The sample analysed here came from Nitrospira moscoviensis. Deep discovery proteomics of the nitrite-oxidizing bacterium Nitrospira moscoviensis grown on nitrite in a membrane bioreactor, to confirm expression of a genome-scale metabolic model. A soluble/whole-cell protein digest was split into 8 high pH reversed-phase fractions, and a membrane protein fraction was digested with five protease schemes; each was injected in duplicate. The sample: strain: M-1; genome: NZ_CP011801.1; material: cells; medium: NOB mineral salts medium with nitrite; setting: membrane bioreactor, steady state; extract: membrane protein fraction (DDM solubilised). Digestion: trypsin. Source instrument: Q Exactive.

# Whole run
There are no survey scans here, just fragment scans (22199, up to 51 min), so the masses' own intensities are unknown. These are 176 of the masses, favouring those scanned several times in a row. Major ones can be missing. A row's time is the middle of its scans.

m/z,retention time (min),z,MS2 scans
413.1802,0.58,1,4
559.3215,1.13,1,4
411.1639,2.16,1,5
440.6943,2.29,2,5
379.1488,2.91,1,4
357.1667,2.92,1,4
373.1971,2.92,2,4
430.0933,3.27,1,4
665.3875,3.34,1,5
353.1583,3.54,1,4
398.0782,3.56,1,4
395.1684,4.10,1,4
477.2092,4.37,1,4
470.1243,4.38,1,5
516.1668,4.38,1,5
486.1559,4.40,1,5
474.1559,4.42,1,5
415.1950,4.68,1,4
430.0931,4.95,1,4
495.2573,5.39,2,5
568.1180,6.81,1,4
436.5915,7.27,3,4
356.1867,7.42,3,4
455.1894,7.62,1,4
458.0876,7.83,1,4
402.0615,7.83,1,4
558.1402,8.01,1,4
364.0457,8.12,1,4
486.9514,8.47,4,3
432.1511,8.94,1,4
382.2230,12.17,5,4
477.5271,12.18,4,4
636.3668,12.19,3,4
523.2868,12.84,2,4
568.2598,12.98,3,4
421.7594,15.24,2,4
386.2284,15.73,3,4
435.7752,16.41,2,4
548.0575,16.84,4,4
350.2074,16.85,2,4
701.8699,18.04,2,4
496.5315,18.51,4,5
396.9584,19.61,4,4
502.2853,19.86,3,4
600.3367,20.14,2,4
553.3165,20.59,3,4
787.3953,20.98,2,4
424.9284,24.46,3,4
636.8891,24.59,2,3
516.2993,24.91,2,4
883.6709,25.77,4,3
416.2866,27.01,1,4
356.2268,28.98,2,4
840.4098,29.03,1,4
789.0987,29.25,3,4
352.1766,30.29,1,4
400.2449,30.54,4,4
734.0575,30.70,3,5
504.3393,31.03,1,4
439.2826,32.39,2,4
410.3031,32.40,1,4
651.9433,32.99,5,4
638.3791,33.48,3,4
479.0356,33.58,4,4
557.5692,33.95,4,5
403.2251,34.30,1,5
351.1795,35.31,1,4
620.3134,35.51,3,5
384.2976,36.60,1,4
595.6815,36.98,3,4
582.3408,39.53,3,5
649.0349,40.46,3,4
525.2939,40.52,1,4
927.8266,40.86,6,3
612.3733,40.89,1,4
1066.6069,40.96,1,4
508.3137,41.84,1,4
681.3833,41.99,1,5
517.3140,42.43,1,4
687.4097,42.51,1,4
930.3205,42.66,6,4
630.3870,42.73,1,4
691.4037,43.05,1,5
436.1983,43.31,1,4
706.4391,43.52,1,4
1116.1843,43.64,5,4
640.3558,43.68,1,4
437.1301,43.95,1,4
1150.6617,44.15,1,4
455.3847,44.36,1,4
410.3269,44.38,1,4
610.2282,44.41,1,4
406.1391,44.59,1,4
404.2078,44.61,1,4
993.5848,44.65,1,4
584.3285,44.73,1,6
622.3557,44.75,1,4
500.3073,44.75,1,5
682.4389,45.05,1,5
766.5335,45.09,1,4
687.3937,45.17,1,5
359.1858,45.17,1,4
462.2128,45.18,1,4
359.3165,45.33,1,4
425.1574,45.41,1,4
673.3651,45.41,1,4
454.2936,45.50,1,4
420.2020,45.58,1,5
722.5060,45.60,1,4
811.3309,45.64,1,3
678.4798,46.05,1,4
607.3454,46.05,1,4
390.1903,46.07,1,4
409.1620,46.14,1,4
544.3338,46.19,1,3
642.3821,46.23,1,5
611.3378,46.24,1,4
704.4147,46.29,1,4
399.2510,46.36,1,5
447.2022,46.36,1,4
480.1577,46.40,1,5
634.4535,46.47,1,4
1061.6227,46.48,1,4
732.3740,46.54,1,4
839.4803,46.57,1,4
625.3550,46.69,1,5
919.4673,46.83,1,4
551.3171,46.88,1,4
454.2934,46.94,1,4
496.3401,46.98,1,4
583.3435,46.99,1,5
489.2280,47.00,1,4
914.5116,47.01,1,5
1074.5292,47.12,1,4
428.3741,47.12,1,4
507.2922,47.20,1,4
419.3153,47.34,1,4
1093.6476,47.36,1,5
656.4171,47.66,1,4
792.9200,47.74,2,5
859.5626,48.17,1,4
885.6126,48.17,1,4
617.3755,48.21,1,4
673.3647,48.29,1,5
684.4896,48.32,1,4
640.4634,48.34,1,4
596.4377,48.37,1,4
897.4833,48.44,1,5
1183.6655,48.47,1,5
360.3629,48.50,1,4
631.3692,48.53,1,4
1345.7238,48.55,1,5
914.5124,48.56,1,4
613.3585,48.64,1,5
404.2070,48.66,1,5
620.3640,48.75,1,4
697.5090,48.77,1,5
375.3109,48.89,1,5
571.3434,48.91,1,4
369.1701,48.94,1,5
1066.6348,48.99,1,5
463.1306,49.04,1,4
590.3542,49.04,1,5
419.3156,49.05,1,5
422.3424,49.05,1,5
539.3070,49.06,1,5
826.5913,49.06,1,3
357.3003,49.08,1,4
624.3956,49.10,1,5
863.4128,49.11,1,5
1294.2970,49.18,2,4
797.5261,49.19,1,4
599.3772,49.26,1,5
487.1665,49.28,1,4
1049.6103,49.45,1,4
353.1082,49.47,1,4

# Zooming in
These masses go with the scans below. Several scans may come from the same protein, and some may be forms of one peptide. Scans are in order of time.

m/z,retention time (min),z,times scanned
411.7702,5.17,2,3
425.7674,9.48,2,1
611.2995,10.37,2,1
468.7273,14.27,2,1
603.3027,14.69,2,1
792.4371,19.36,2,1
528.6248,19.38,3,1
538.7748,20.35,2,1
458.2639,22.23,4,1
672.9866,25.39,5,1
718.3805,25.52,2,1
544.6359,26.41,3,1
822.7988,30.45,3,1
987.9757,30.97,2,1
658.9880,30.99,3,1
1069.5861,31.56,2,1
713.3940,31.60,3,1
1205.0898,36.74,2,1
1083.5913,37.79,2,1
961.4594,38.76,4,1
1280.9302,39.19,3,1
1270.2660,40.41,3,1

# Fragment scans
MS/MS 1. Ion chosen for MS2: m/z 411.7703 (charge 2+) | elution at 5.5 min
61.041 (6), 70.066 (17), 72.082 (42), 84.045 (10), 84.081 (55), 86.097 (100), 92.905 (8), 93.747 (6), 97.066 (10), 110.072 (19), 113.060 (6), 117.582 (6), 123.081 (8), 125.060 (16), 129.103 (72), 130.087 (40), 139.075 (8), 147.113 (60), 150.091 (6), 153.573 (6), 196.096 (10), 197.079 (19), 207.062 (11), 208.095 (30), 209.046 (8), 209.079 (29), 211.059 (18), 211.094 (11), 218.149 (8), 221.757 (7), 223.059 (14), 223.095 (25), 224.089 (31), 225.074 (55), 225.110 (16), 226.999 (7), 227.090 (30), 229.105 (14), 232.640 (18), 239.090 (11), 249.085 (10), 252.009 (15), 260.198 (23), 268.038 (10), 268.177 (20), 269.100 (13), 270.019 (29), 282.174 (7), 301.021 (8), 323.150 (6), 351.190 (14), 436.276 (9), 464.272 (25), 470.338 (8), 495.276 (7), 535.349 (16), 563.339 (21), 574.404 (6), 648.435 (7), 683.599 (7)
Explained peaks: 147.113 (y1), 260.198 (y2), 351.190 (b3), 464.272 (b4), 232.640 (b4 2+), 563.339 (b5), 282.174 (b5 2+), 129.103 (y1-H2O), 130.087 (y1-NH3), 436.276 (a4), 535.349 (a5), 72.082 (immonium V), 84.081 (immonium K-NH3), 86.097 (immonium L/I), 110.072 (immonium H)
Plausible peptides:
1. RGHLVLK, probability 95%
From: Peptidoglycan-associated protein (pal, A0A0K2GHI3)

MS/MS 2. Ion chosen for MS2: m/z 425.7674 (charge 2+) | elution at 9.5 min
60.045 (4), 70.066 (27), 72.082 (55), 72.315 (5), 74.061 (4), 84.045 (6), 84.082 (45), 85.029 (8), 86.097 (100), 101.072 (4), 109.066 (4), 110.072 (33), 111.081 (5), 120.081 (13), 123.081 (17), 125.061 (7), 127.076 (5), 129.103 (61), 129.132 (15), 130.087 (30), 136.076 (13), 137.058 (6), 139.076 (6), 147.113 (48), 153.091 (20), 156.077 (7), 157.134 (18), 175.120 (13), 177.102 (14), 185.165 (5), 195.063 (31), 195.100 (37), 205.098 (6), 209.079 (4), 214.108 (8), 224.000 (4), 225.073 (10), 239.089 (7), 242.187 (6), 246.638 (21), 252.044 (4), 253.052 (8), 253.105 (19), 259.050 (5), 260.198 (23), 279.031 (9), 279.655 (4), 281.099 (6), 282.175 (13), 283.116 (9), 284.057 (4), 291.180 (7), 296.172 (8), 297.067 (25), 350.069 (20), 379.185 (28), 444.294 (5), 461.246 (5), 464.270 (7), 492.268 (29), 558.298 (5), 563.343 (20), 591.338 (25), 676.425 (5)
Compared with scan 1, the neutral mass is about 27.99 Da heavier. Recurring here: scan 1's y1 and y2. Moved by the same mass, divided by the ion's charge: that scan's b3 to 379.185, b4 to 492.268, b4 2+ to 246.638, b5 to 591.338, b5 2+ to 296.172.
Explained peaks: 147.113 (y1), 260.198 (y2), 379.185 (b3), 492.268 (b4), 246.638 (b4 2+), 591.338 (b5), 296.172 (b5 2+), 129.103 (y1-H2O), 130.087 (y1-NH3), 242.187 (y2-H2O), 563.343 (a5), 72.082 (immonium V), 84.082 (immonium K-NH3), 86.097 (immonium L/I), 110.072 (immonium H)
Plausible peptides:
1. (fo)-RGHLVLK, probability 70%
From: Peptidoglycan-associated protein (pal, A0A0K2GHI3), if the peptide is right

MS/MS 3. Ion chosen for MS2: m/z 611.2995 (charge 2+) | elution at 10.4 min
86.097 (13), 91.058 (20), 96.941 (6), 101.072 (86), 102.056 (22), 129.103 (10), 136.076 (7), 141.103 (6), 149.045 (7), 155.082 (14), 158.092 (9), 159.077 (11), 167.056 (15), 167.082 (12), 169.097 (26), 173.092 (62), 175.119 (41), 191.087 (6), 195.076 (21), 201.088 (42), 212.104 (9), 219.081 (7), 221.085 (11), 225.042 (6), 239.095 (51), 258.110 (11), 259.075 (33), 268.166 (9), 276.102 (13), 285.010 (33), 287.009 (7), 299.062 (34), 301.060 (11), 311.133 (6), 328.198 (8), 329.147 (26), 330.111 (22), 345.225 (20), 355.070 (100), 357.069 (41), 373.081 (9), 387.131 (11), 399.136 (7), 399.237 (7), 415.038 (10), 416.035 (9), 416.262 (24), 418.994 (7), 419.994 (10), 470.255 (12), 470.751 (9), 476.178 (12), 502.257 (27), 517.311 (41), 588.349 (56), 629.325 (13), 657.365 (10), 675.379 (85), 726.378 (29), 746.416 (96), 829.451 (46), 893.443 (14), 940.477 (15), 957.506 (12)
Explained peaks: 175.119 (y1), 345.225 (y3), 416.262 (y4), 517.311 (y5), 588.349 (y6), 675.379 (y7), 746.416 (y8), 201.088 (b2), 329.147 (b3), 476.178 (b4), 158.092 (y1-NH3), 328.198 (y3-NH3), 399.237 (y4-NH3), 657.365 (y7-H2O), 829.451 (y9-CH4SO), 502.257 (y10-H2O 2+), 311.133 (b3-H2O), 173.092 (a2), 159.077 (int AS), 191.087 (int M(ox)A-CO), 219.081 (int M(ox)A), 258.110 (int EQ), 276.102 (int QM(ox)), 86.097 (immonium L/I), 101.072 (immonium Q), 102.056 (immonium E)
Plausible peptides:
1. AEQM(ox)ASATAGLR, probability 99%
From: Peptidoglycan-associated protein (pal, A0A0K2GHI3)

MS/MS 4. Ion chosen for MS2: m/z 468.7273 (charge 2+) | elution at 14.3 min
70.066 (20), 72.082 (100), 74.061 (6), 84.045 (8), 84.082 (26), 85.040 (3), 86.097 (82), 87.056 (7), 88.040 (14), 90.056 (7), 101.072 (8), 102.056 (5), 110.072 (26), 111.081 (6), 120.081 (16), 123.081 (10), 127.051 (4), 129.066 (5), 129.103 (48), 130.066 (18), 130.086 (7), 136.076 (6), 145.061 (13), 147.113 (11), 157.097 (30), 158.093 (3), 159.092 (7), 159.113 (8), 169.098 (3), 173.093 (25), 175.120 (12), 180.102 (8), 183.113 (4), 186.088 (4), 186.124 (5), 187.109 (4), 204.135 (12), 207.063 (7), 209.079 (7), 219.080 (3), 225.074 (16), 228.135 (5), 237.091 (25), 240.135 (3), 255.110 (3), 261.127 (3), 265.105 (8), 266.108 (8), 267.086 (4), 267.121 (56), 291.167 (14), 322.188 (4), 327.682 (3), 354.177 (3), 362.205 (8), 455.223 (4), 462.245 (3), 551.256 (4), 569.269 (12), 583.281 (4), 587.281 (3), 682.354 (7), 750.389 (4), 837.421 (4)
Explained peaks: 90.056 (y1), 237.091 (y2), 157.097 (b2), 228.135 (b3), 587.281 (b8), 173.093 (y2-CH4SO), 219.080 (y2-H2O), 354.177 (b5-H2O), 569.269 (b8-H2O), 682.354 (b9-H2O), 129.103 (a2), 186.088 (int GAG), 72.082 (immonium V), 74.061 (immonium T), 86.097 (immonium L/I)
Plausible peptides:
1. VGAGSGGTLM(ox)A, probability 75%
From: Peptidoglycan-associated protein (pal, A0A0K2GHI3), if the peptide is right

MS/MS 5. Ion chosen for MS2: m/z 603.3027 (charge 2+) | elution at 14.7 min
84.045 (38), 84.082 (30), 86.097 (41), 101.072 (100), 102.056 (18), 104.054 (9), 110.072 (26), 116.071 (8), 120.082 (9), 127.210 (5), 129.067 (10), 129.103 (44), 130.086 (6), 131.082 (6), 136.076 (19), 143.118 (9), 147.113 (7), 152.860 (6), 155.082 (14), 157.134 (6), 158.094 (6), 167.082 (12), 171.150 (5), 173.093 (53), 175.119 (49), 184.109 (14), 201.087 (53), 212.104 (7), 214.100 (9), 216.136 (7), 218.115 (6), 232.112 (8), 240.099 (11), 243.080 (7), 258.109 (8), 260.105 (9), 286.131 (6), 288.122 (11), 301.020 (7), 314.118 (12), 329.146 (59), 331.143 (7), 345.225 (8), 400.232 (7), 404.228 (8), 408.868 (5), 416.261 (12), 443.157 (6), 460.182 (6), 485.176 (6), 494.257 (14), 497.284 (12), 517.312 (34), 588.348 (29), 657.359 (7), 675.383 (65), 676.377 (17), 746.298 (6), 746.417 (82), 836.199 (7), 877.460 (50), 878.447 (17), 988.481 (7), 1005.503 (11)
Compared with scan 3, this peptide measures about 15.99 Da lighter. Shared peaks include scan 3's b3, y1, y3, y4, y5, y6, y7 and y8. Moved by the same mass: scan 3's b4 to 460.182.
Explained peaks: 175.119 (y1), 345.225 (y3), 416.261 (y4), 517.312 (y5), 588.348 (y6), 675.383 (y7), 746.417 (y8), 877.460 (y9), 201.087 (b2), 329.146 (b3), 460.182 (b4), 158.094 (y1-NH3), 494.257 (y10-H2O 2+), 443.157 (b4-NH3), 173.093 (a2), 129.067 (int AG), 232.112 (int QM-CO), 240.099 (int EQ-H2O), 258.109 (int EQ), 260.105 (int QM), 331.143 (int QMA), 84.045 (immonium E-H2O), 86.097 (immonium L/I), 101.072 (immonium Q), 102.056 (immonium E), 104.054 (immonium M)
Plausible peptides:
1. AEQMASATAGLR, probability 99%
From: Peptidoglycan-associated protein (pal, A0A0K2GHI3)

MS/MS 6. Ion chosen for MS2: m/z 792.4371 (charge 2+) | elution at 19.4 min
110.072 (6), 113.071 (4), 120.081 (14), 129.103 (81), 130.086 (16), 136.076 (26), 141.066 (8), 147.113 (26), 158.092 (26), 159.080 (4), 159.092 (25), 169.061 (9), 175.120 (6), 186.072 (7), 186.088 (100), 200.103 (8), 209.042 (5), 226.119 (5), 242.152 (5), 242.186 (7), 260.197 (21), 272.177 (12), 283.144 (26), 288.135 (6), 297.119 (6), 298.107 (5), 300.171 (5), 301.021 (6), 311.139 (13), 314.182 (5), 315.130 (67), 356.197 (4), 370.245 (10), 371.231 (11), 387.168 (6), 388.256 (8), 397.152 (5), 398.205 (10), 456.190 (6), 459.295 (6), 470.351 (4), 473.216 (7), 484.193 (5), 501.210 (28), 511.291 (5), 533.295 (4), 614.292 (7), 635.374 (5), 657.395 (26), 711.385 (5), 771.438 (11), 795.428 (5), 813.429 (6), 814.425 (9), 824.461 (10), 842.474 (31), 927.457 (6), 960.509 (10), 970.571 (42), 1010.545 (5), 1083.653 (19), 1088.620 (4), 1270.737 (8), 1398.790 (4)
Explained peaks: 147.113 (y1), 260.197 (y2), 388.256 (y3), 459.295 (y4), 657.395 (y6), 771.438 (y7), 842.474 (y8), 970.571 (y9), 1083.653 (y10), 635.374 (y11 2+), 1398.790 (y12), 186.088 (b2), 315.130 (b3), 501.210 (b4), 614.292 (b5), 813.429 (b7), 129.103 (y1-H2O), 130.086 (y1-NH3), 242.186 (y2-H2O), 370.245 (y3-H2O), 371.231 (y3-NH3), 824.461 (y8-H2O), 169.061 (b2-NH3), 297.119 (b3-H2O), 298.107 (b3-NH3), 158.092 (a2), 473.216 (a4), 200.103 (int AQ), 242.152 (int QL), 272.177 (int WI-CO), 300.171 (int WI), 314.182 (int KAN), 387.168 (int AEW), 398.205 (int PTAQ), 511.291 (int PTAQL), 159.092 (immonium W)
Plausible peptides:
1. NAEWIKANPTAQLK, probability 90%
From: Peptidoglycan-associated protein (pal, A0A0K2GHI3)

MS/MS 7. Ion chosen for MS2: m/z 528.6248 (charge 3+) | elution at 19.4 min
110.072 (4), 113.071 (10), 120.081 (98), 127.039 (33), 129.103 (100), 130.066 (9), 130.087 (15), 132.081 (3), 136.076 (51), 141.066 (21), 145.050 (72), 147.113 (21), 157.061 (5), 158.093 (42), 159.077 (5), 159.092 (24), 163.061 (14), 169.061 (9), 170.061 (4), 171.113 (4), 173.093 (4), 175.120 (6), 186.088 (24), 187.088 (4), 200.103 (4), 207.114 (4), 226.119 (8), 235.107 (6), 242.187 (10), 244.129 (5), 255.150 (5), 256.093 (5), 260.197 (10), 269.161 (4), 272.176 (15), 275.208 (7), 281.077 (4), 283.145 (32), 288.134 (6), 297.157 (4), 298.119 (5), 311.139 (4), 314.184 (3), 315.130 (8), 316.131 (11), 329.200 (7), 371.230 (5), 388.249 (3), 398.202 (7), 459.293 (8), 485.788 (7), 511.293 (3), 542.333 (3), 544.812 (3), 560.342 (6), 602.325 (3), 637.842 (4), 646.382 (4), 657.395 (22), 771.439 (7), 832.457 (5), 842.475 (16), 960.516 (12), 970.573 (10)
The same neutral mass as scan 6, in a different charge state and at about the same time. Shared peaks include that scan's b3, y1, y2, y4, y6, y7, y8 and y9.
Explained peaks: 147.113 (y1), 260.197 (y2), 459.293 (y4), 560.342 (y5), 657.395 (y6), 329.200 (y6 2+), 771.439 (y7), 842.475 (y8), 970.573 (y9), 485.788 (y9 2+), 542.333 (y10 2+), 186.088 (b2), 315.130 (b3), 129.103 (y1-H2O), 130.087 (y1-NH3), 242.187 (y2-H2O), 371.230 (y3-NH3), 169.061 (b2-NH3), 158.093 (a2), 314.184 (int KAN), 398.202 (int PTAQ), 159.092 (immonium W)
Plausible peptides:
1. NAEWIKANPTAQLK, probability 99%
From: Peptidoglycan-associated protein (pal, A0A0K2GHI3)

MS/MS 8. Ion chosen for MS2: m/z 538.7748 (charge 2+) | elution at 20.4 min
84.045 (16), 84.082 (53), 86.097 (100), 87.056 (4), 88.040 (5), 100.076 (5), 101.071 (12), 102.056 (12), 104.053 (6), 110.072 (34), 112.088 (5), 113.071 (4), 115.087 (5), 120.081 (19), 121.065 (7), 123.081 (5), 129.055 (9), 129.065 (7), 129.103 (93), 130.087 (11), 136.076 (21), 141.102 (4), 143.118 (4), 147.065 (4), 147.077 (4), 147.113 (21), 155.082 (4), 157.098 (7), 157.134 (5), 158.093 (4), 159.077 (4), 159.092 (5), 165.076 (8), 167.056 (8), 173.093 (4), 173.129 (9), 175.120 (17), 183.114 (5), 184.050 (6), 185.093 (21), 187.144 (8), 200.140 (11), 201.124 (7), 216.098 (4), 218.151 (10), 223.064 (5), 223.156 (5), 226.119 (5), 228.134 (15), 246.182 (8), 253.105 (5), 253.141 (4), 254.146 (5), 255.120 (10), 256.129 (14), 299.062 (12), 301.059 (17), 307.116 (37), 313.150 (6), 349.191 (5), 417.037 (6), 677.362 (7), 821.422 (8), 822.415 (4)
Explained peaks: 147.113 (y1), 218.151 (y2), 349.191 (y3), 677.362 (y7), 821.422 (y9), 185.093 (b2), 256.129 (b3), 313.150 (b4), 129.103 (y1-H2O), 130.087 (y1-NH3), 200.140 (y2-H2O), 201.124 (y2-NH3), 100.076 (a1), 157.098 (a2), 228.134 (a3), 216.098 (int AGS), 84.082 (immonium K-NH3), 86.097 (immonium L/I), 104.053 (immonium M)
Plausible peptides:
1. (fo)-VGAGSGGTLMAK, probability 90%
From: Peptidoglycan-associated protein (pal, A0A0K2GHI3)

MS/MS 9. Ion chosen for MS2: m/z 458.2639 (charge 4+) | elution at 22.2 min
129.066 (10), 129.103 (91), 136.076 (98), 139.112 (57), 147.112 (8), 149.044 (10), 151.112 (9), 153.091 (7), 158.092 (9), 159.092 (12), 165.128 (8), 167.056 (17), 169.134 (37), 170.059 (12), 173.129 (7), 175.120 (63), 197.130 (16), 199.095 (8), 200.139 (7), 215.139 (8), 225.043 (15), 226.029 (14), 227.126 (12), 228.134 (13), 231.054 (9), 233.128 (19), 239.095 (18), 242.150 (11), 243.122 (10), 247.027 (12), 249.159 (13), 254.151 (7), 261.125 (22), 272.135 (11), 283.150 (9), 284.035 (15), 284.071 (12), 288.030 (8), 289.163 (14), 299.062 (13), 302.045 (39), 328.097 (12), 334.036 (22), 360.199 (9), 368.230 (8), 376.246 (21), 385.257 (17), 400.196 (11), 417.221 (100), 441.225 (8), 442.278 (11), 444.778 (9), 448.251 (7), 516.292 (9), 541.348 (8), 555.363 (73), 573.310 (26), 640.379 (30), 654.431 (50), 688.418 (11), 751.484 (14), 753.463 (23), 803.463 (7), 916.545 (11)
Explained peaks: 175.120 (y1), 289.163 (y2), 360.199 (y3), 417.221 (y4), 516.292 (y5), 573.310 (y6), 200.139 (b2), 640.379 (b6), 803.463 (b7), 916.545 (b8), 158.092 (y1-NH3), 272.135 (y2-NH3), 400.196 (y4-NH3), 254.151 (b3-NH3), 228.134 (int VGA), 136.076 (immonium Y)
Plausible peptides:
1. AKAVRNYLVELGVGANR, probability 98%
From: Peptidoglycan-associated protein (pal, A0A0K2GHI3)

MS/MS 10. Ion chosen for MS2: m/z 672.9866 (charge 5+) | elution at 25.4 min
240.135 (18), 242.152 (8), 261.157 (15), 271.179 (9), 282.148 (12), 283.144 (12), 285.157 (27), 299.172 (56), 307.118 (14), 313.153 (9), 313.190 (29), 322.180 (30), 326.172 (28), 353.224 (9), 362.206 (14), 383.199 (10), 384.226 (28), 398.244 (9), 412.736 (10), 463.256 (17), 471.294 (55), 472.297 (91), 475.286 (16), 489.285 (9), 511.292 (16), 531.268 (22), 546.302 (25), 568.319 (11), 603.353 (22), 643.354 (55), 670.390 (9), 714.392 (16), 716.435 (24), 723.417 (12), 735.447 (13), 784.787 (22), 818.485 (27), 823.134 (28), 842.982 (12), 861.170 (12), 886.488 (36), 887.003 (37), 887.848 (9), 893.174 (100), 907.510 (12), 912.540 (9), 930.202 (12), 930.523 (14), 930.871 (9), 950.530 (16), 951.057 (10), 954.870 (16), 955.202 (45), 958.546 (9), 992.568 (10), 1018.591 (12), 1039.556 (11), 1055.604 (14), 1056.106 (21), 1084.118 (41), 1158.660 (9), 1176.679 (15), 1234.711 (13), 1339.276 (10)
Explained peaks: no ion series assigned
Plausible peptides: unassigned

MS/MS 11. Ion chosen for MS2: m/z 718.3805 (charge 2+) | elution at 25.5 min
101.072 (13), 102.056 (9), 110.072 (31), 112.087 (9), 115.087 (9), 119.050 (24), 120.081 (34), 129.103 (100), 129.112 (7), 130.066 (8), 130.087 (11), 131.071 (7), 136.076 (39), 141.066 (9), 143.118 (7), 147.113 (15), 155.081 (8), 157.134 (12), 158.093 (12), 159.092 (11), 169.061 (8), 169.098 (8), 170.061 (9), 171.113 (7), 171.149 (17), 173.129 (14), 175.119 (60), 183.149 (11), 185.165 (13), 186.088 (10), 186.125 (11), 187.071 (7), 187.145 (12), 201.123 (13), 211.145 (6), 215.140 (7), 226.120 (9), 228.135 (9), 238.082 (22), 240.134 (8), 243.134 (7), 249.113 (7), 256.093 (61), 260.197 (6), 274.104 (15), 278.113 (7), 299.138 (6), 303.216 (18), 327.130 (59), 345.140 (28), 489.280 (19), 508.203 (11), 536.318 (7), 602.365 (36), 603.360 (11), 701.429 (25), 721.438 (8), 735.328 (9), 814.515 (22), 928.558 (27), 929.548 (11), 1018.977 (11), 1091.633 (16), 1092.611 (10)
Explained peaks: 175.119 (y1), 303.216 (y2), 489.280 (y4), 602.365 (y5), 701.429 (y6), 814.515 (y7), 928.558 (y8), 1091.633 (y9), 187.071 (b2), 274.104 (b3), 345.140 (b4), 508.203 (b5), 735.328 (b7), 158.093 (y1-NH3), 169.061 (b2-H2O), 256.093 (b3-H2O), 327.130 (b4-H2O), 143.118 (int LG-CO), 171.113 (int LG), 228.135 (int NL), 278.113 (int YN), 102.056 (immonium E), 112.087 (immonium R-NH3), 129.112 (immonium R), 136.076 (immonium Y)
Plausible peptides:
1. (fo)-GTSAYNLVLGEKR, probability 90%
From: Peptidoglycan-associated protein (pal, A0A0K2GHI3)

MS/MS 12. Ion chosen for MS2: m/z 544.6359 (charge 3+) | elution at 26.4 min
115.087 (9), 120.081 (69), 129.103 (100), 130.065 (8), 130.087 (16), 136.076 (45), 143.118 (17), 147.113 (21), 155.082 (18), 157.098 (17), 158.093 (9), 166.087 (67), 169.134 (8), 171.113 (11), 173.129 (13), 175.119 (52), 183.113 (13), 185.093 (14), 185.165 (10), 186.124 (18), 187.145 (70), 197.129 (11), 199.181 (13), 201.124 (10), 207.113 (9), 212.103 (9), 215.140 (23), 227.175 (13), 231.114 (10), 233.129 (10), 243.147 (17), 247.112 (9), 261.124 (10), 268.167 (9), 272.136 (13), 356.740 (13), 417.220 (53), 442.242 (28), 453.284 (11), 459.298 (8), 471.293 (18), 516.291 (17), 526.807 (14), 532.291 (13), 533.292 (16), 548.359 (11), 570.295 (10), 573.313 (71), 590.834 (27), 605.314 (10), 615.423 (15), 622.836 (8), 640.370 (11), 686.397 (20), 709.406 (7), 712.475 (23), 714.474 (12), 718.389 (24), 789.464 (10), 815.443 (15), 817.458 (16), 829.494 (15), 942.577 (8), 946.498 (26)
Relative to scan 9, this peptide measures about 198.14 Da lighter. The peaks in common include scan 9's y1, y4, y5 and y6. Shifted by that mass: that scan's b6 to 442.242 (b4 here), b7 to 605.314 (b5 here), b8 to 718.389 (b6 here).
Explained peaks: 175.119 (y1), 417.220 (y4), 516.291 (y5), 573.313 (y6), 686.397 (y7), 815.443 (y8), 171.113 (b2), 442.242 (b4), 605.314 (b5), 718.389 (b6), 817.458 (b7), 946.498 (b8), 158.093 (y1-NH3), 272.136 (y2-NH3), 143.118 (a2), 789.464 (a7), 136.076 (immonium Y)
Plausible peptides:
1. AVRN(deam)YLVELGVGANR, probability 95%
From: Peptidoglycan-associated protein (pal, A0A0K2GHI3)

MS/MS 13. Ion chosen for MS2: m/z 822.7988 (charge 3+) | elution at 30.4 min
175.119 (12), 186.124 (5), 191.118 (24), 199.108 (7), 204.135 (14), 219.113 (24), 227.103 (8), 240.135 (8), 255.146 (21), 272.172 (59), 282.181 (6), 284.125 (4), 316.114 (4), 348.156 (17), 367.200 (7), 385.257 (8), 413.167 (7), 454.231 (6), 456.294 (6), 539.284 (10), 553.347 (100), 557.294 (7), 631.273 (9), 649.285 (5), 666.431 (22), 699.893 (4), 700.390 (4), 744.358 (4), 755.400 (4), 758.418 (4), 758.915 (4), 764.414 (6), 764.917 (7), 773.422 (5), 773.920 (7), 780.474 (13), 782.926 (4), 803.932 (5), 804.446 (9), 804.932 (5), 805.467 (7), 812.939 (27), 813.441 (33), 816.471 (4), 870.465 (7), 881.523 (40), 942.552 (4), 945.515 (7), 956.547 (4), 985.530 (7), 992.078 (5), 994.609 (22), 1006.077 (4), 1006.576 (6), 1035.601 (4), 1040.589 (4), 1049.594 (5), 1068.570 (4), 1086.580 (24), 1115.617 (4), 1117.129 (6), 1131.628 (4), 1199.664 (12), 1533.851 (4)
Explained peaks: 204.135 (y2), 367.200 (y3), 454.231 (y4), 816.471 (b7), 945.515 (b8), 1115.617 (b10), 956.547 (b18 2+), 1006.077 (b19 2+), 1049.594 (b20 2+), 186.124 (y2-H2O), 700.390 (b6-NH3), 1040.589 (b9-H2O), 1006.576 (b19 2+ isotope)
Plausible peptides:
1. AVRNYLVELGVGANRLSVVSYGK picked at isotope +2, probability 90%
From: Peptidoglycan-associated protein (pal, A0A0K2GHI3)

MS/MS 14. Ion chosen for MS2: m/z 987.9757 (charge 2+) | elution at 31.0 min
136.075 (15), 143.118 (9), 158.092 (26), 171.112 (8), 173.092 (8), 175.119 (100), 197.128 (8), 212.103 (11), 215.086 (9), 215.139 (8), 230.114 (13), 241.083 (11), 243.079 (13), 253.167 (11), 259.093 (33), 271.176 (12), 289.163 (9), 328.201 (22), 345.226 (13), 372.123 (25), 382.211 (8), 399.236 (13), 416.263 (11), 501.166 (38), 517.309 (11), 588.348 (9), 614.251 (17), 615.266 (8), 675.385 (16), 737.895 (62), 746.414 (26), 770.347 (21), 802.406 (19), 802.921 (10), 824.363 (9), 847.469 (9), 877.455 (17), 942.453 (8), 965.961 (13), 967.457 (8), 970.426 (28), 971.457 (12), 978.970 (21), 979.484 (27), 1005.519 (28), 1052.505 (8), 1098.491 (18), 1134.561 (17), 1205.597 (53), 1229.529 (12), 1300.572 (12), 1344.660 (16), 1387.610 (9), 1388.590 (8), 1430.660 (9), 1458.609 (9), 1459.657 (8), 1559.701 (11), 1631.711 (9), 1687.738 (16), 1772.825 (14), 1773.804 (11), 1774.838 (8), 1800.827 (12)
Against scan 5, the neutral mass is about 769.35 Da heavier. Shared peaks include that scan's y1, y3, y4, y5, y6, y7, y8 and y9. Shifted by that mass: that scan's b2 to 970.426 (b8 here), b3 to 1098.491 (b9 here), b4 to 1229.529 (b10 here).
Explained peaks: 175.119 (y1), 345.226 (y3), 416.263 (y4), 517.309 (y5), 588.348 (y6), 675.385 (y7), 746.414 (y8), 877.455 (y9), 1005.519 (y10), 1134.561 (y11), 1205.597 (y12), 737.895 (y14 2+), 802.406 (y15 2+), 243.079 (b2), 372.123 (b3), 501.166 (b4), 614.251 (b5), 770.347 (b6), 970.426 (b8), 1098.491 (b9), 1229.529 (b10), 615.266 (b10 2+), 1300.572 (b11), 1387.610 (b12), 1559.701 (b14), 1687.738 (b16), 1800.827 (b17), 158.092 (y1-NH3), 271.176 (y2-NH3), 328.201 (y3-NH3), 399.236 (y4-NH3), 1344.660 (y13-NH3), 824.363 (b7-NH3), 215.086 (a2), 1772.825 (a17), 978.970 (p-H2O 2+), 143.118 (int GL-CO), 171.112 (int GL), 173.092 (int AT), 212.103 (int ASA-H2O), 230.114 (int ASA), 241.083 (int EE-H2O), 259.093 (int EE)
Plausible peptides:
1. (pyro)-QMEEIRAEQMASATAGLR, probability 99%
From: Peptidoglycan-associated protein (pal, A0A0K2GHI3)

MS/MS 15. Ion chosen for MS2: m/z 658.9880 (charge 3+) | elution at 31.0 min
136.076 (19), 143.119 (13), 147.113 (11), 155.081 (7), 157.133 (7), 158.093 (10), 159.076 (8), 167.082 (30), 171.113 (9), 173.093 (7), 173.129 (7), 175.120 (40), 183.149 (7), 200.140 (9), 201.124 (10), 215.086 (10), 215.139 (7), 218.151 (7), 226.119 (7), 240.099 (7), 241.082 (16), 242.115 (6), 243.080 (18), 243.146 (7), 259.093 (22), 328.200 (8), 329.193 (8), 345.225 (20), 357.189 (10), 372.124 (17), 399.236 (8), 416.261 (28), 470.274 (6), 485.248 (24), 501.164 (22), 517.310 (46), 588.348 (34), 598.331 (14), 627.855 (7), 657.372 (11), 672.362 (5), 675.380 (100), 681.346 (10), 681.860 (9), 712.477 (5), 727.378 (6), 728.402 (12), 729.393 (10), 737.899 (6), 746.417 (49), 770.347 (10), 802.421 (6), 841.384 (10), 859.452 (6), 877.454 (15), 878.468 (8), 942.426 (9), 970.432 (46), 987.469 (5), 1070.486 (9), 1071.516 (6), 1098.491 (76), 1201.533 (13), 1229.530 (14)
The same neutral mass as scan 14, at another charge and at about the same time. Recurring here: that scan's y4, y5, y6, y7, y8, y9, y14 2+ and y15 2+.
Explained peaks: 175.120 (y1), 345.225 (y3), 416.261 (y4), 517.310 (y5), 588.348 (y6), 675.380 (y7), 746.417 (y8), 877.454 (y9), 681.346 (y13 2+), 737.899 (y14 2+), 802.421 (y15 2+), 243.080 (b2), 372.124 (b3), 501.164 (b4), 770.347 (b6), 841.384 (b7), 970.432 (b8), 1098.491 (b9), 1229.530 (b10), 158.093 (y1-NH3), 328.200 (y3-NH3), 399.236 (y4-NH3), 657.372 (y7-H2O), 728.402 (y8-H2O), 729.393 (y8-NH3), 859.452 (y9-H2O), 215.086 (a2), 1201.533 (a10), 143.119 (int GL-CO), 155.081 (int AT-H2O), 159.076 (int AS), 171.113 (int GL), 173.093 (int AT), 241.082 (int EE-H2O), 259.093 (int EE), 357.189 (int RAE), 470.274 (int EIRA), 485.248 (int RAEQ)
Plausible peptides:
1. (pyro)-QMEEIRAEQMASATAGLR, probability 99%
From: Peptidoglycan-associated protein (pal, A0A0K2GHI3)

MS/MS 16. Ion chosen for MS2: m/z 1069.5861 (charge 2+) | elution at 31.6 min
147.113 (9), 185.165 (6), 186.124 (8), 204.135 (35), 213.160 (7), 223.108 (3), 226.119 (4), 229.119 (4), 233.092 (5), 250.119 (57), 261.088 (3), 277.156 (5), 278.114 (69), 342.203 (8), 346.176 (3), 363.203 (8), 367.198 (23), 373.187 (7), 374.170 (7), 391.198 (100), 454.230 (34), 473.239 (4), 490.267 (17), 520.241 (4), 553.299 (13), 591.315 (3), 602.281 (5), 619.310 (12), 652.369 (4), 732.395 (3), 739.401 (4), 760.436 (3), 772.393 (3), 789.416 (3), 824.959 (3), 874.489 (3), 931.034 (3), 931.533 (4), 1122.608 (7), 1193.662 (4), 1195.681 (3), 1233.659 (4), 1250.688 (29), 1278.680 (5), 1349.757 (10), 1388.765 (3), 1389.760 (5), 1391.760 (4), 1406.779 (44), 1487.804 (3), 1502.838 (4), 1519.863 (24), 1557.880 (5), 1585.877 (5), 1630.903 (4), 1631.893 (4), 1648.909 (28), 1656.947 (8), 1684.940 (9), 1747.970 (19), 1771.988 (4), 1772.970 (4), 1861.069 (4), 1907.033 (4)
Explained peaks: 147.113 (y1), 204.135 (y2), 367.198 (y3), 454.230 (y4), 553.299 (y5), 652.369 (y6), 739.401 (y7), 1193.662 (y11), 1250.688 (y12), 1349.757 (y13), 1406.779 (y14), 1519.863 (y15), 760.436 (y15 2+), 1648.909 (y16), 824.959 (y16 2+), 1747.970 (y17), 874.489 (y17 2+), 1861.069 (y18), 931.034 (y18 2+), 278.114 (b2), 391.198 (b3), 490.267 (b4), 619.310 (b5), 732.395 (b6), 789.416 (b7), 1585.877 (b15), 1684.940 (b16), 1771.988 (b17), 186.124 (y2-H2O), 1233.659 (y12-NH3), 1388.765 (y14-H2O), 1389.760 (y14-NH3), 1502.838 (y15-NH3), 1630.903 (y16-H2O), 1631.893 (y16-NH3), 261.088 (b2-NH3), 373.187 (b3-H2O), 374.170 (b3-NH3), 473.239 (b4-NH3), 602.281 (b5-NH3), 772.393 (b7-NH3), 250.119 (a2), 363.203 (a3), 591.315 (a5), 1557.880 (a15), 1656.947 (a16), 185.165 (int LV-CO), 213.160 (int LV), 229.119 (int VE), 277.156 (int YL), 342.203 (int LVE), 931.533 (y18 2+ isotope)
Plausible peptides:
1. NYLVELGVGANRLSVVSYGK, probability 99%
From: Peptidoglycan-associated protein (pal, A0A0K2GHI3)

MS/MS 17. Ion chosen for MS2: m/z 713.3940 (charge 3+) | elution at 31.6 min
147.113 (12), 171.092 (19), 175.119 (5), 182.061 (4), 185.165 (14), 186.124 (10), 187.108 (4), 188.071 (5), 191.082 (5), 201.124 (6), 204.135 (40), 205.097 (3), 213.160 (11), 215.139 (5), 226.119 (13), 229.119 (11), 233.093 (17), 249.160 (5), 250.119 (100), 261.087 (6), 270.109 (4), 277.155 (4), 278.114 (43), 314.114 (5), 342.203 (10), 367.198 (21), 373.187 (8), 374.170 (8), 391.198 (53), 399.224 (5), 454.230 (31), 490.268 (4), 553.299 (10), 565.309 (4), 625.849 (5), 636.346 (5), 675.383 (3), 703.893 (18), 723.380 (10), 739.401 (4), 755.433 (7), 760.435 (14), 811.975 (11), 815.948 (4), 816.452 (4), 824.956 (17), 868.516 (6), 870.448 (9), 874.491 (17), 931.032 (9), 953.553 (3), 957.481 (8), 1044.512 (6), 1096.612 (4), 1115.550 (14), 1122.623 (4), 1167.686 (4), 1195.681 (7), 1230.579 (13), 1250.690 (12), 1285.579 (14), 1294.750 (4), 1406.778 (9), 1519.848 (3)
Same neutral mass as scan 16, at another charge and at about the same time. The peaks in common include that scan's y5, y7, y12, y14, y15 2+, y16 2+, y17 2+ and y18 2+.
Explained peaks: 147.113 (y1), 204.135 (y2), 367.198 (y3), 454.230 (y4), 553.299 (y5), 277.155 (y5 2+), 739.401 (y7), 1122.623 (y10), 1250.690 (y12), 625.849 (y12 2+), 675.383 (y13 2+), 1406.778 (y14), 703.893 (y14 2+), 760.435 (y15 2+), 824.956 (y16 2+), 874.491 (y17 2+), 931.032 (y18 2+), 278.114 (b2), 391.198 (b3), 490.268 (b4), 186.124 (y2-H2O), 187.108 (y2-NH3), 815.948 (y16-H2O 2+), 261.087 (b2-NH3), 373.187 (b3-H2O), 374.170 (b3-NH3), 250.119 (a2), 185.165 (int LV-CO), 201.124 (int LS), 213.160 (int LV), 229.119 (int VE), 342.203 (int LVE), 399.224 (int VELG), 816.452 (y16-H2O 2+ isotope)
Plausible peptides:
1. NYLVELGVGANRLSVVSYGK, probability 99%
From: Peptidoglycan-associated protein (pal, A0A0K2GHI3)

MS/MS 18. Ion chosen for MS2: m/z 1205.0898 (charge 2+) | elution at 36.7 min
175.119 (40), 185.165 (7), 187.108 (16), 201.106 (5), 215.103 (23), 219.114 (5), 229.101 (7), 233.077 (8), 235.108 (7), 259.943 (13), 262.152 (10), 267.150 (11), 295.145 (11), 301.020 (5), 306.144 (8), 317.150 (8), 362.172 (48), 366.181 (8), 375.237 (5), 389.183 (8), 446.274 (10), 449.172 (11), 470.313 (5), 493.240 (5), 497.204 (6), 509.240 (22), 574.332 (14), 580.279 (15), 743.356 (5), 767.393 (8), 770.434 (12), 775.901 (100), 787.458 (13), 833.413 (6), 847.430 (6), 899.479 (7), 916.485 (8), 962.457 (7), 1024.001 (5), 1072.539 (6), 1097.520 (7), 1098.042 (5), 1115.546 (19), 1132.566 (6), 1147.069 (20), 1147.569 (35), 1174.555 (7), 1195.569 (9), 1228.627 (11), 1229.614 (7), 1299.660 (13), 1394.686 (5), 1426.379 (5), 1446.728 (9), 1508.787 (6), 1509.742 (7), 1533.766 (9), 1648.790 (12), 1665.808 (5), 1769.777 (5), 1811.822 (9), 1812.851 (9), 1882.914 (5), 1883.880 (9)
Explained peaks: 175.119 (y1), 262.152 (y2), 375.237 (y3), 446.274 (y4), 574.332 (y5), 787.458 (y7), 916.485 (y8), 1132.566 (y10), 775.901 (y14 2+), 1665.808 (y15), 833.413 (y15 2+), 1024.001 (y18 2+), 1097.520 (y19 2+), 1147.069 (y20 2+), 215.103 (b2), 362.172 (b3), 509.240 (b4), 580.279 (b5), 770.434 (y7-NH3), 899.479 (y8-NH3), 1115.546 (y10-NH3), 1228.627 (y11-NH3), 1299.660 (y12-NH3), 1446.728 (y13-NH3), 1533.766 (y14-NH3), 767.393 (y14-NH3 2+), 1648.790 (y15-NH3), 1882.914 (y17-NH3), 187.108 (a2), 1195.569 (p-H2O 2+), 219.114 (int FA), 235.108 (int AY), 267.150 (int FF-CO), 295.145 (int FF), 306.144 (int SFA), 366.181 (int FFA), 497.204 (int FAYD), 1147.569 (y20 2+ isotope)
Plausible peptides:
1. DVFFAYDSFAISEEGRQALSR picked at isotope +1, probability 99%
From: Peptidoglycan-associated protein (pal, A0A0K2GHI3)

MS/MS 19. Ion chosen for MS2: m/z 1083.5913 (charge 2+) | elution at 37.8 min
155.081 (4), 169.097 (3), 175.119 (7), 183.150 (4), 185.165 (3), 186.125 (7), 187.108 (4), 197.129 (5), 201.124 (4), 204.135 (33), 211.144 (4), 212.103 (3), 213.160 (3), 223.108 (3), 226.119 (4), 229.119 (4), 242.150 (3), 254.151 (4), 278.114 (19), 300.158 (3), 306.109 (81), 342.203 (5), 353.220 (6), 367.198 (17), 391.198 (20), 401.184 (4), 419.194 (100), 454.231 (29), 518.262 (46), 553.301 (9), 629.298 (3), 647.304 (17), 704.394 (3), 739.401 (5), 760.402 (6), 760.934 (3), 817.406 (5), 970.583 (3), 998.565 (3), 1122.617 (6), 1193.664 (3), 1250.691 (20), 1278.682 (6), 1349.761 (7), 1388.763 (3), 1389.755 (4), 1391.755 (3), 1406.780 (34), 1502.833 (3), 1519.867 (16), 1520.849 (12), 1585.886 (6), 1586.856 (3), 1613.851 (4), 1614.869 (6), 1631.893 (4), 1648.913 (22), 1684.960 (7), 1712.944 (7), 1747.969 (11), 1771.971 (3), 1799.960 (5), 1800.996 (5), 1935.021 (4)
Relative to scan 17, this peptide measures about 28.01 Da heavier. Recurring here: that scan's y2, y3, y4, y5, y7, y10, y12 and y14.
Explained peaks: 204.135 (y2), 367.198 (y3), 454.231 (y4), 553.301 (y5), 739.401 (y7), 1122.617 (y10), 1193.664 (y11), 1250.691 (y12), 1349.761 (y13), 1406.780 (y14), 1519.867 (y15), 1648.913 (y16), 1747.969 (y17), 306.109 (b2), 419.194 (b3), 518.262 (b4), 647.304 (b5), 817.406 (b7), 1613.851 (b15), 1712.944 (b16), 1799.960 (b17), 186.125 (y2-H2O), 187.108 (y2-NH3), 1388.763 (y14-H2O), 1389.755 (y14-NH3), 1502.833 (y15-NH3), 1631.893 (y16-NH3), 401.184 (b3-H2O), 629.298 (b5-H2O), 278.114 (a2), 391.198 (a3), 1771.971 (a17), 185.165 (int LV-CO), 201.124 (int LS), 213.160 (int LV), 229.119 (int VE), 300.158 (int ELG), 342.203 (int LVE)
Plausible peptides:
1. (fo)-NYLVELGVGANRLSVVSYGK, probability 90%
From: Peptidoglycan-associated protein (pal, A0A0K2GHI3)

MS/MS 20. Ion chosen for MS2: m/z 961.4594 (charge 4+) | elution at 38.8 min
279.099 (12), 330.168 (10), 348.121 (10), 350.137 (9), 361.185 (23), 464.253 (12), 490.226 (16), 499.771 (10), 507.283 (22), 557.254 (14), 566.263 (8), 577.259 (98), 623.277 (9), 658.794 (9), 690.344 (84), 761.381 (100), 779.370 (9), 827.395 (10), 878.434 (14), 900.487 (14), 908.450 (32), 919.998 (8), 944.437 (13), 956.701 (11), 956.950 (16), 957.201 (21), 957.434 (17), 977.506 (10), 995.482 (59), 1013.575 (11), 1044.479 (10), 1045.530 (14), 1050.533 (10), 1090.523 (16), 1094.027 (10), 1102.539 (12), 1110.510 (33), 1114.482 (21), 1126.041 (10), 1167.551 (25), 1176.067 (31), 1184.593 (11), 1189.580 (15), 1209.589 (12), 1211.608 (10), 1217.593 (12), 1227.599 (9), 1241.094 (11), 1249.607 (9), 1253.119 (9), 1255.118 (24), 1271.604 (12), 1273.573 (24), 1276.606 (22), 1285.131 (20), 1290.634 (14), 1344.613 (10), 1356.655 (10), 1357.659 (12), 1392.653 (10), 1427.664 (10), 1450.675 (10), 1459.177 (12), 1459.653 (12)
Explained peaks: 361.185 (y3), 490.226 (y4), 577.259 (y5), 690.344 (y6), 761.381 (y7), 908.450 (y8), 995.482 (y9), 1110.510 (y10), 1273.573 (y11), 1344.613 (y12), 1211.608 (y22 2+), 1255.118 (y23 2+), 1290.634 (y24 2+), 1189.580 (y32 3+), 566.263 (b9 2+), 1102.539 (b20 2+), 1176.067 (b21 2+), 1249.607 (b22 2+), 1285.131 (b23 2+), 1114.482 (b9-NH3), 557.254 (b9-H2O 2+), 623.277 (b10-NH3 2+), 658.794 (b11-NH3 2+), 1427.664 (b13-CH4SO), 1044.479 (b19-NH3 2+), 1094.027 (b20-NH3 2+), 1167.551 (b21-NH3 2+), 1241.094 (b22-NH3 2+), 1276.606 (b23-NH3 2+), 1357.659 (b24-H2O 2+), 1459.177 (b26-NH3 2+), 956.701 (p-H2O 4+), 956.950 (p-NH3 4+), 279.099 (int YD), 330.168 (int ISE), 350.137 (int AYD), 957.201 (p-NH3 4+ isotope)
Plausible peptides:
1. QM(ox)EEIRAEQMASATAGLRDVFFAYDSFAISEEGR picked at isotope +1, probability 90%
2. QMEEIRAEQM(ox)ASATAGLRDVFFAYDSFAISEEGR picked at isotope +1, probability 10%
From: Peptidoglycan-associated protein (pal, A0A0K2GHI3)

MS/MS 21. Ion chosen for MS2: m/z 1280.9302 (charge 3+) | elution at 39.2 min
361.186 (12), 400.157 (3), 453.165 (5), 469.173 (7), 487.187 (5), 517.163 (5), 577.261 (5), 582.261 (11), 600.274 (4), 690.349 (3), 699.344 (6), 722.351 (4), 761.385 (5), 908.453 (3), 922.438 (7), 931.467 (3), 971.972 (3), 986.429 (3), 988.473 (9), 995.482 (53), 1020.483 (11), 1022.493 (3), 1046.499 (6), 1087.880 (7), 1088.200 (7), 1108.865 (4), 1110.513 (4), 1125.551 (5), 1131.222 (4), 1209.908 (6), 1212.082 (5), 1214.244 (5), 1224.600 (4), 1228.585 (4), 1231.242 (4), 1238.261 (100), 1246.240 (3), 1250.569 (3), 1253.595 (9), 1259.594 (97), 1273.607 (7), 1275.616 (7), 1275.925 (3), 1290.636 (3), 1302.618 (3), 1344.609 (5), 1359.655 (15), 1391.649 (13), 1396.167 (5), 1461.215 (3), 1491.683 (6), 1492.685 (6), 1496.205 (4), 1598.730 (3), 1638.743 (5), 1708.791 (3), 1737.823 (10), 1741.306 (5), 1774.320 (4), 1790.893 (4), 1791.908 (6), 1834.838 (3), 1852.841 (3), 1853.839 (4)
Explained peaks: 361.186 (y3), 577.261 (y5), 690.349 (y6), 761.385 (y7), 908.453 (y8), 995.482 (y9), 1110.513 (y10), 1344.609 (y12), 1491.683 (y13), 1638.743 (y14), 1737.823 (y15), 1852.841 (y16), 1125.551 (y20 2+), 1290.636 (y24 2+), 1492.685 (y27 2+), 517.163 (b4), 986.429 (b8), 1834.838 (y16-H2O), 453.165 (b4-CH4SO), 722.351 (b6-CH4SO), 922.438 (b8-CH4SO), 1598.730 (b15-CH4SO), 1259.594 (p-CH4SO 3+), 1853.839 (y16 isotope)
Plausible peptides:
1. (pyro)-QM(ox)EEIRAEQM(ox)ASATAGLRDVFFAYDSFAISEEGR, probability 99%
From: Peptidoglycan-associated protein (pal, A0A0K2GHI3)

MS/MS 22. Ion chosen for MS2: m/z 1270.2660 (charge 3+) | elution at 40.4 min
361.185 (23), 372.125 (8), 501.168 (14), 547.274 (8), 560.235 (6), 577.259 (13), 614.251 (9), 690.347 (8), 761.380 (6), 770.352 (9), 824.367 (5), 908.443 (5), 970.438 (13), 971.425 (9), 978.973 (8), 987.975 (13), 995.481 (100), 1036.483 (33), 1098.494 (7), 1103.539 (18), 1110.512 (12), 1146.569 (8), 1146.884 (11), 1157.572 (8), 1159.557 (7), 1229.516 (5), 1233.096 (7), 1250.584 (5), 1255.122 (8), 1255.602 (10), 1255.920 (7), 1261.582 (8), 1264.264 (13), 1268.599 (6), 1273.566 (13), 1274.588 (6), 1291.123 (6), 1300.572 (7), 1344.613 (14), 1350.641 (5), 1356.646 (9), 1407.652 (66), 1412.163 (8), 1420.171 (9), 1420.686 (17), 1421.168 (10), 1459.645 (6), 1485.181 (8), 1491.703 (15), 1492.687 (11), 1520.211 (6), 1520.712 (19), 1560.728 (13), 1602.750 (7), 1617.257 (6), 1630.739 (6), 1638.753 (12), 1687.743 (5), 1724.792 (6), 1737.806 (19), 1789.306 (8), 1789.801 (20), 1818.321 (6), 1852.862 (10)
Against scan 21, the neutral mass is about 31.99 Da lighter. Shared peaks include scan 21's y8, y9, y10, y12, y13, y14, y15 and y16.
Explained peaks: 361.185 (y3), 577.259 (y5), 690.347 (y6), 761.380 (y7), 908.443 (y8), 995.481 (y9), 1110.512 (y10), 1273.566 (y11), 1344.613 (y12), 1491.703 (y13), 1638.753 (y14), 1737.806 (y15), 1852.862 (y16), 1255.122 (y23 2+), 1420.171 (y26 2+), 1520.211 (y28 2+), 372.125 (b3), 501.168 (b4), 614.251 (b5), 770.352 (b6), 970.438 (b8), 1098.494 (b9), 1229.516 (b10), 1300.572 (b11), 1630.739 (b15), 1687.743 (b16), 978.973 (b18 2+), 1036.483 (b19 2+), 1159.557 (b21 2+), 1233.096 (b22 2+), 1268.599 (b23 2+), 1407.652 (b25 2+), 1724.792 (b31 2+), 1789.306 (b32 2+), 560.235 (y5-NH3), 824.367 (b7-NH3), 1264.264 (p-H2O 3+), 1520.712 (y28 2+ isotope), 1789.801 (b32 2+ isotope)
Plausible peptides:
1. (pyro)-QMEEIRAEQMASATAGLRDVFFAYDSFAISEEGR, probability 99%
From: Peptidoglycan-associated protein (pal, A0A0K2GHI3)

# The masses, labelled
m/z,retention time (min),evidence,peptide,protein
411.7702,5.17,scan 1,RGHLVLK,pal
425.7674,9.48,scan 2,(fo)-RGHLVLK (uncertain),"pal, if the peptide is right"
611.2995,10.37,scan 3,AEQM(ox)ASATAGLR,pal
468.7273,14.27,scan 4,VGAGSGGTLM(ox)A (uncertain),"pal, if the peptide is right"
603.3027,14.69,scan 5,AEQMASATAGLR,pal
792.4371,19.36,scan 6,NAEWIKANPTAQLK,pal
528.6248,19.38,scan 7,NAEWIKANPTAQLK,pal
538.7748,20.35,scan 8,(fo)-VGAGSGGTLMAK,pal
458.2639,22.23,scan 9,AKAVRNYLVELGVGANR,pal
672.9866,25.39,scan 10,unknown,-
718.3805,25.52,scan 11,(fo)-GTSAYNLVLGEKR,pal
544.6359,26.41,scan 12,AVRN(deam)YLVELGVGANR,pal
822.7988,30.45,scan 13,AVRNYLVELGVGANRLSVVSYGK picked at isotope +2,pal
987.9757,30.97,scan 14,(pyro)-QMEEIRAEQMASATAGLR,pal
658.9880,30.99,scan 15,(pyro)-QMEEIRAEQMASATAGLR,pal
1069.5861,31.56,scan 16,NYLVELGVGANRLSVVSYGK,pal
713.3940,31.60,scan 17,NYLVELGVGANRLSVVSYGK,pal
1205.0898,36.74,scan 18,DVFFAYDSFAISEEGRQALSR picked at isotope +1,pal
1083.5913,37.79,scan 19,(fo)-NYLVELGVGANRLSVVSYGK,pal
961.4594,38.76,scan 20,QM(ox)EEIRAEQMASATAGLRDVFFAYDSFAISEEGR picked at isotope +1 (site uncertain),pal
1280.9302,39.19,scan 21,(pyro)-QM(ox)EEIRAEQM(ox)ASATAGLRDVFFAYDSFAISEEGR,pal
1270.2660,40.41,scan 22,(pyro)-QMEEIRAEQMASATAGLRDVFFAYDSFAISEEGR,pal

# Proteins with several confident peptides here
- Scans 1, 3, 5, 6, 7, 8, 9, 11, 12, 13, 14, 15, 16, 17, 18, 19, 20, 21 and 22: 12 peptides of Peptidoglycan-associated protein (pal, A0A0K2GHI3). These scans cover residues 101-112, 121-173, 182-219 and 237-243 of its 246 residues. Scans 2 and 4 may belong here too.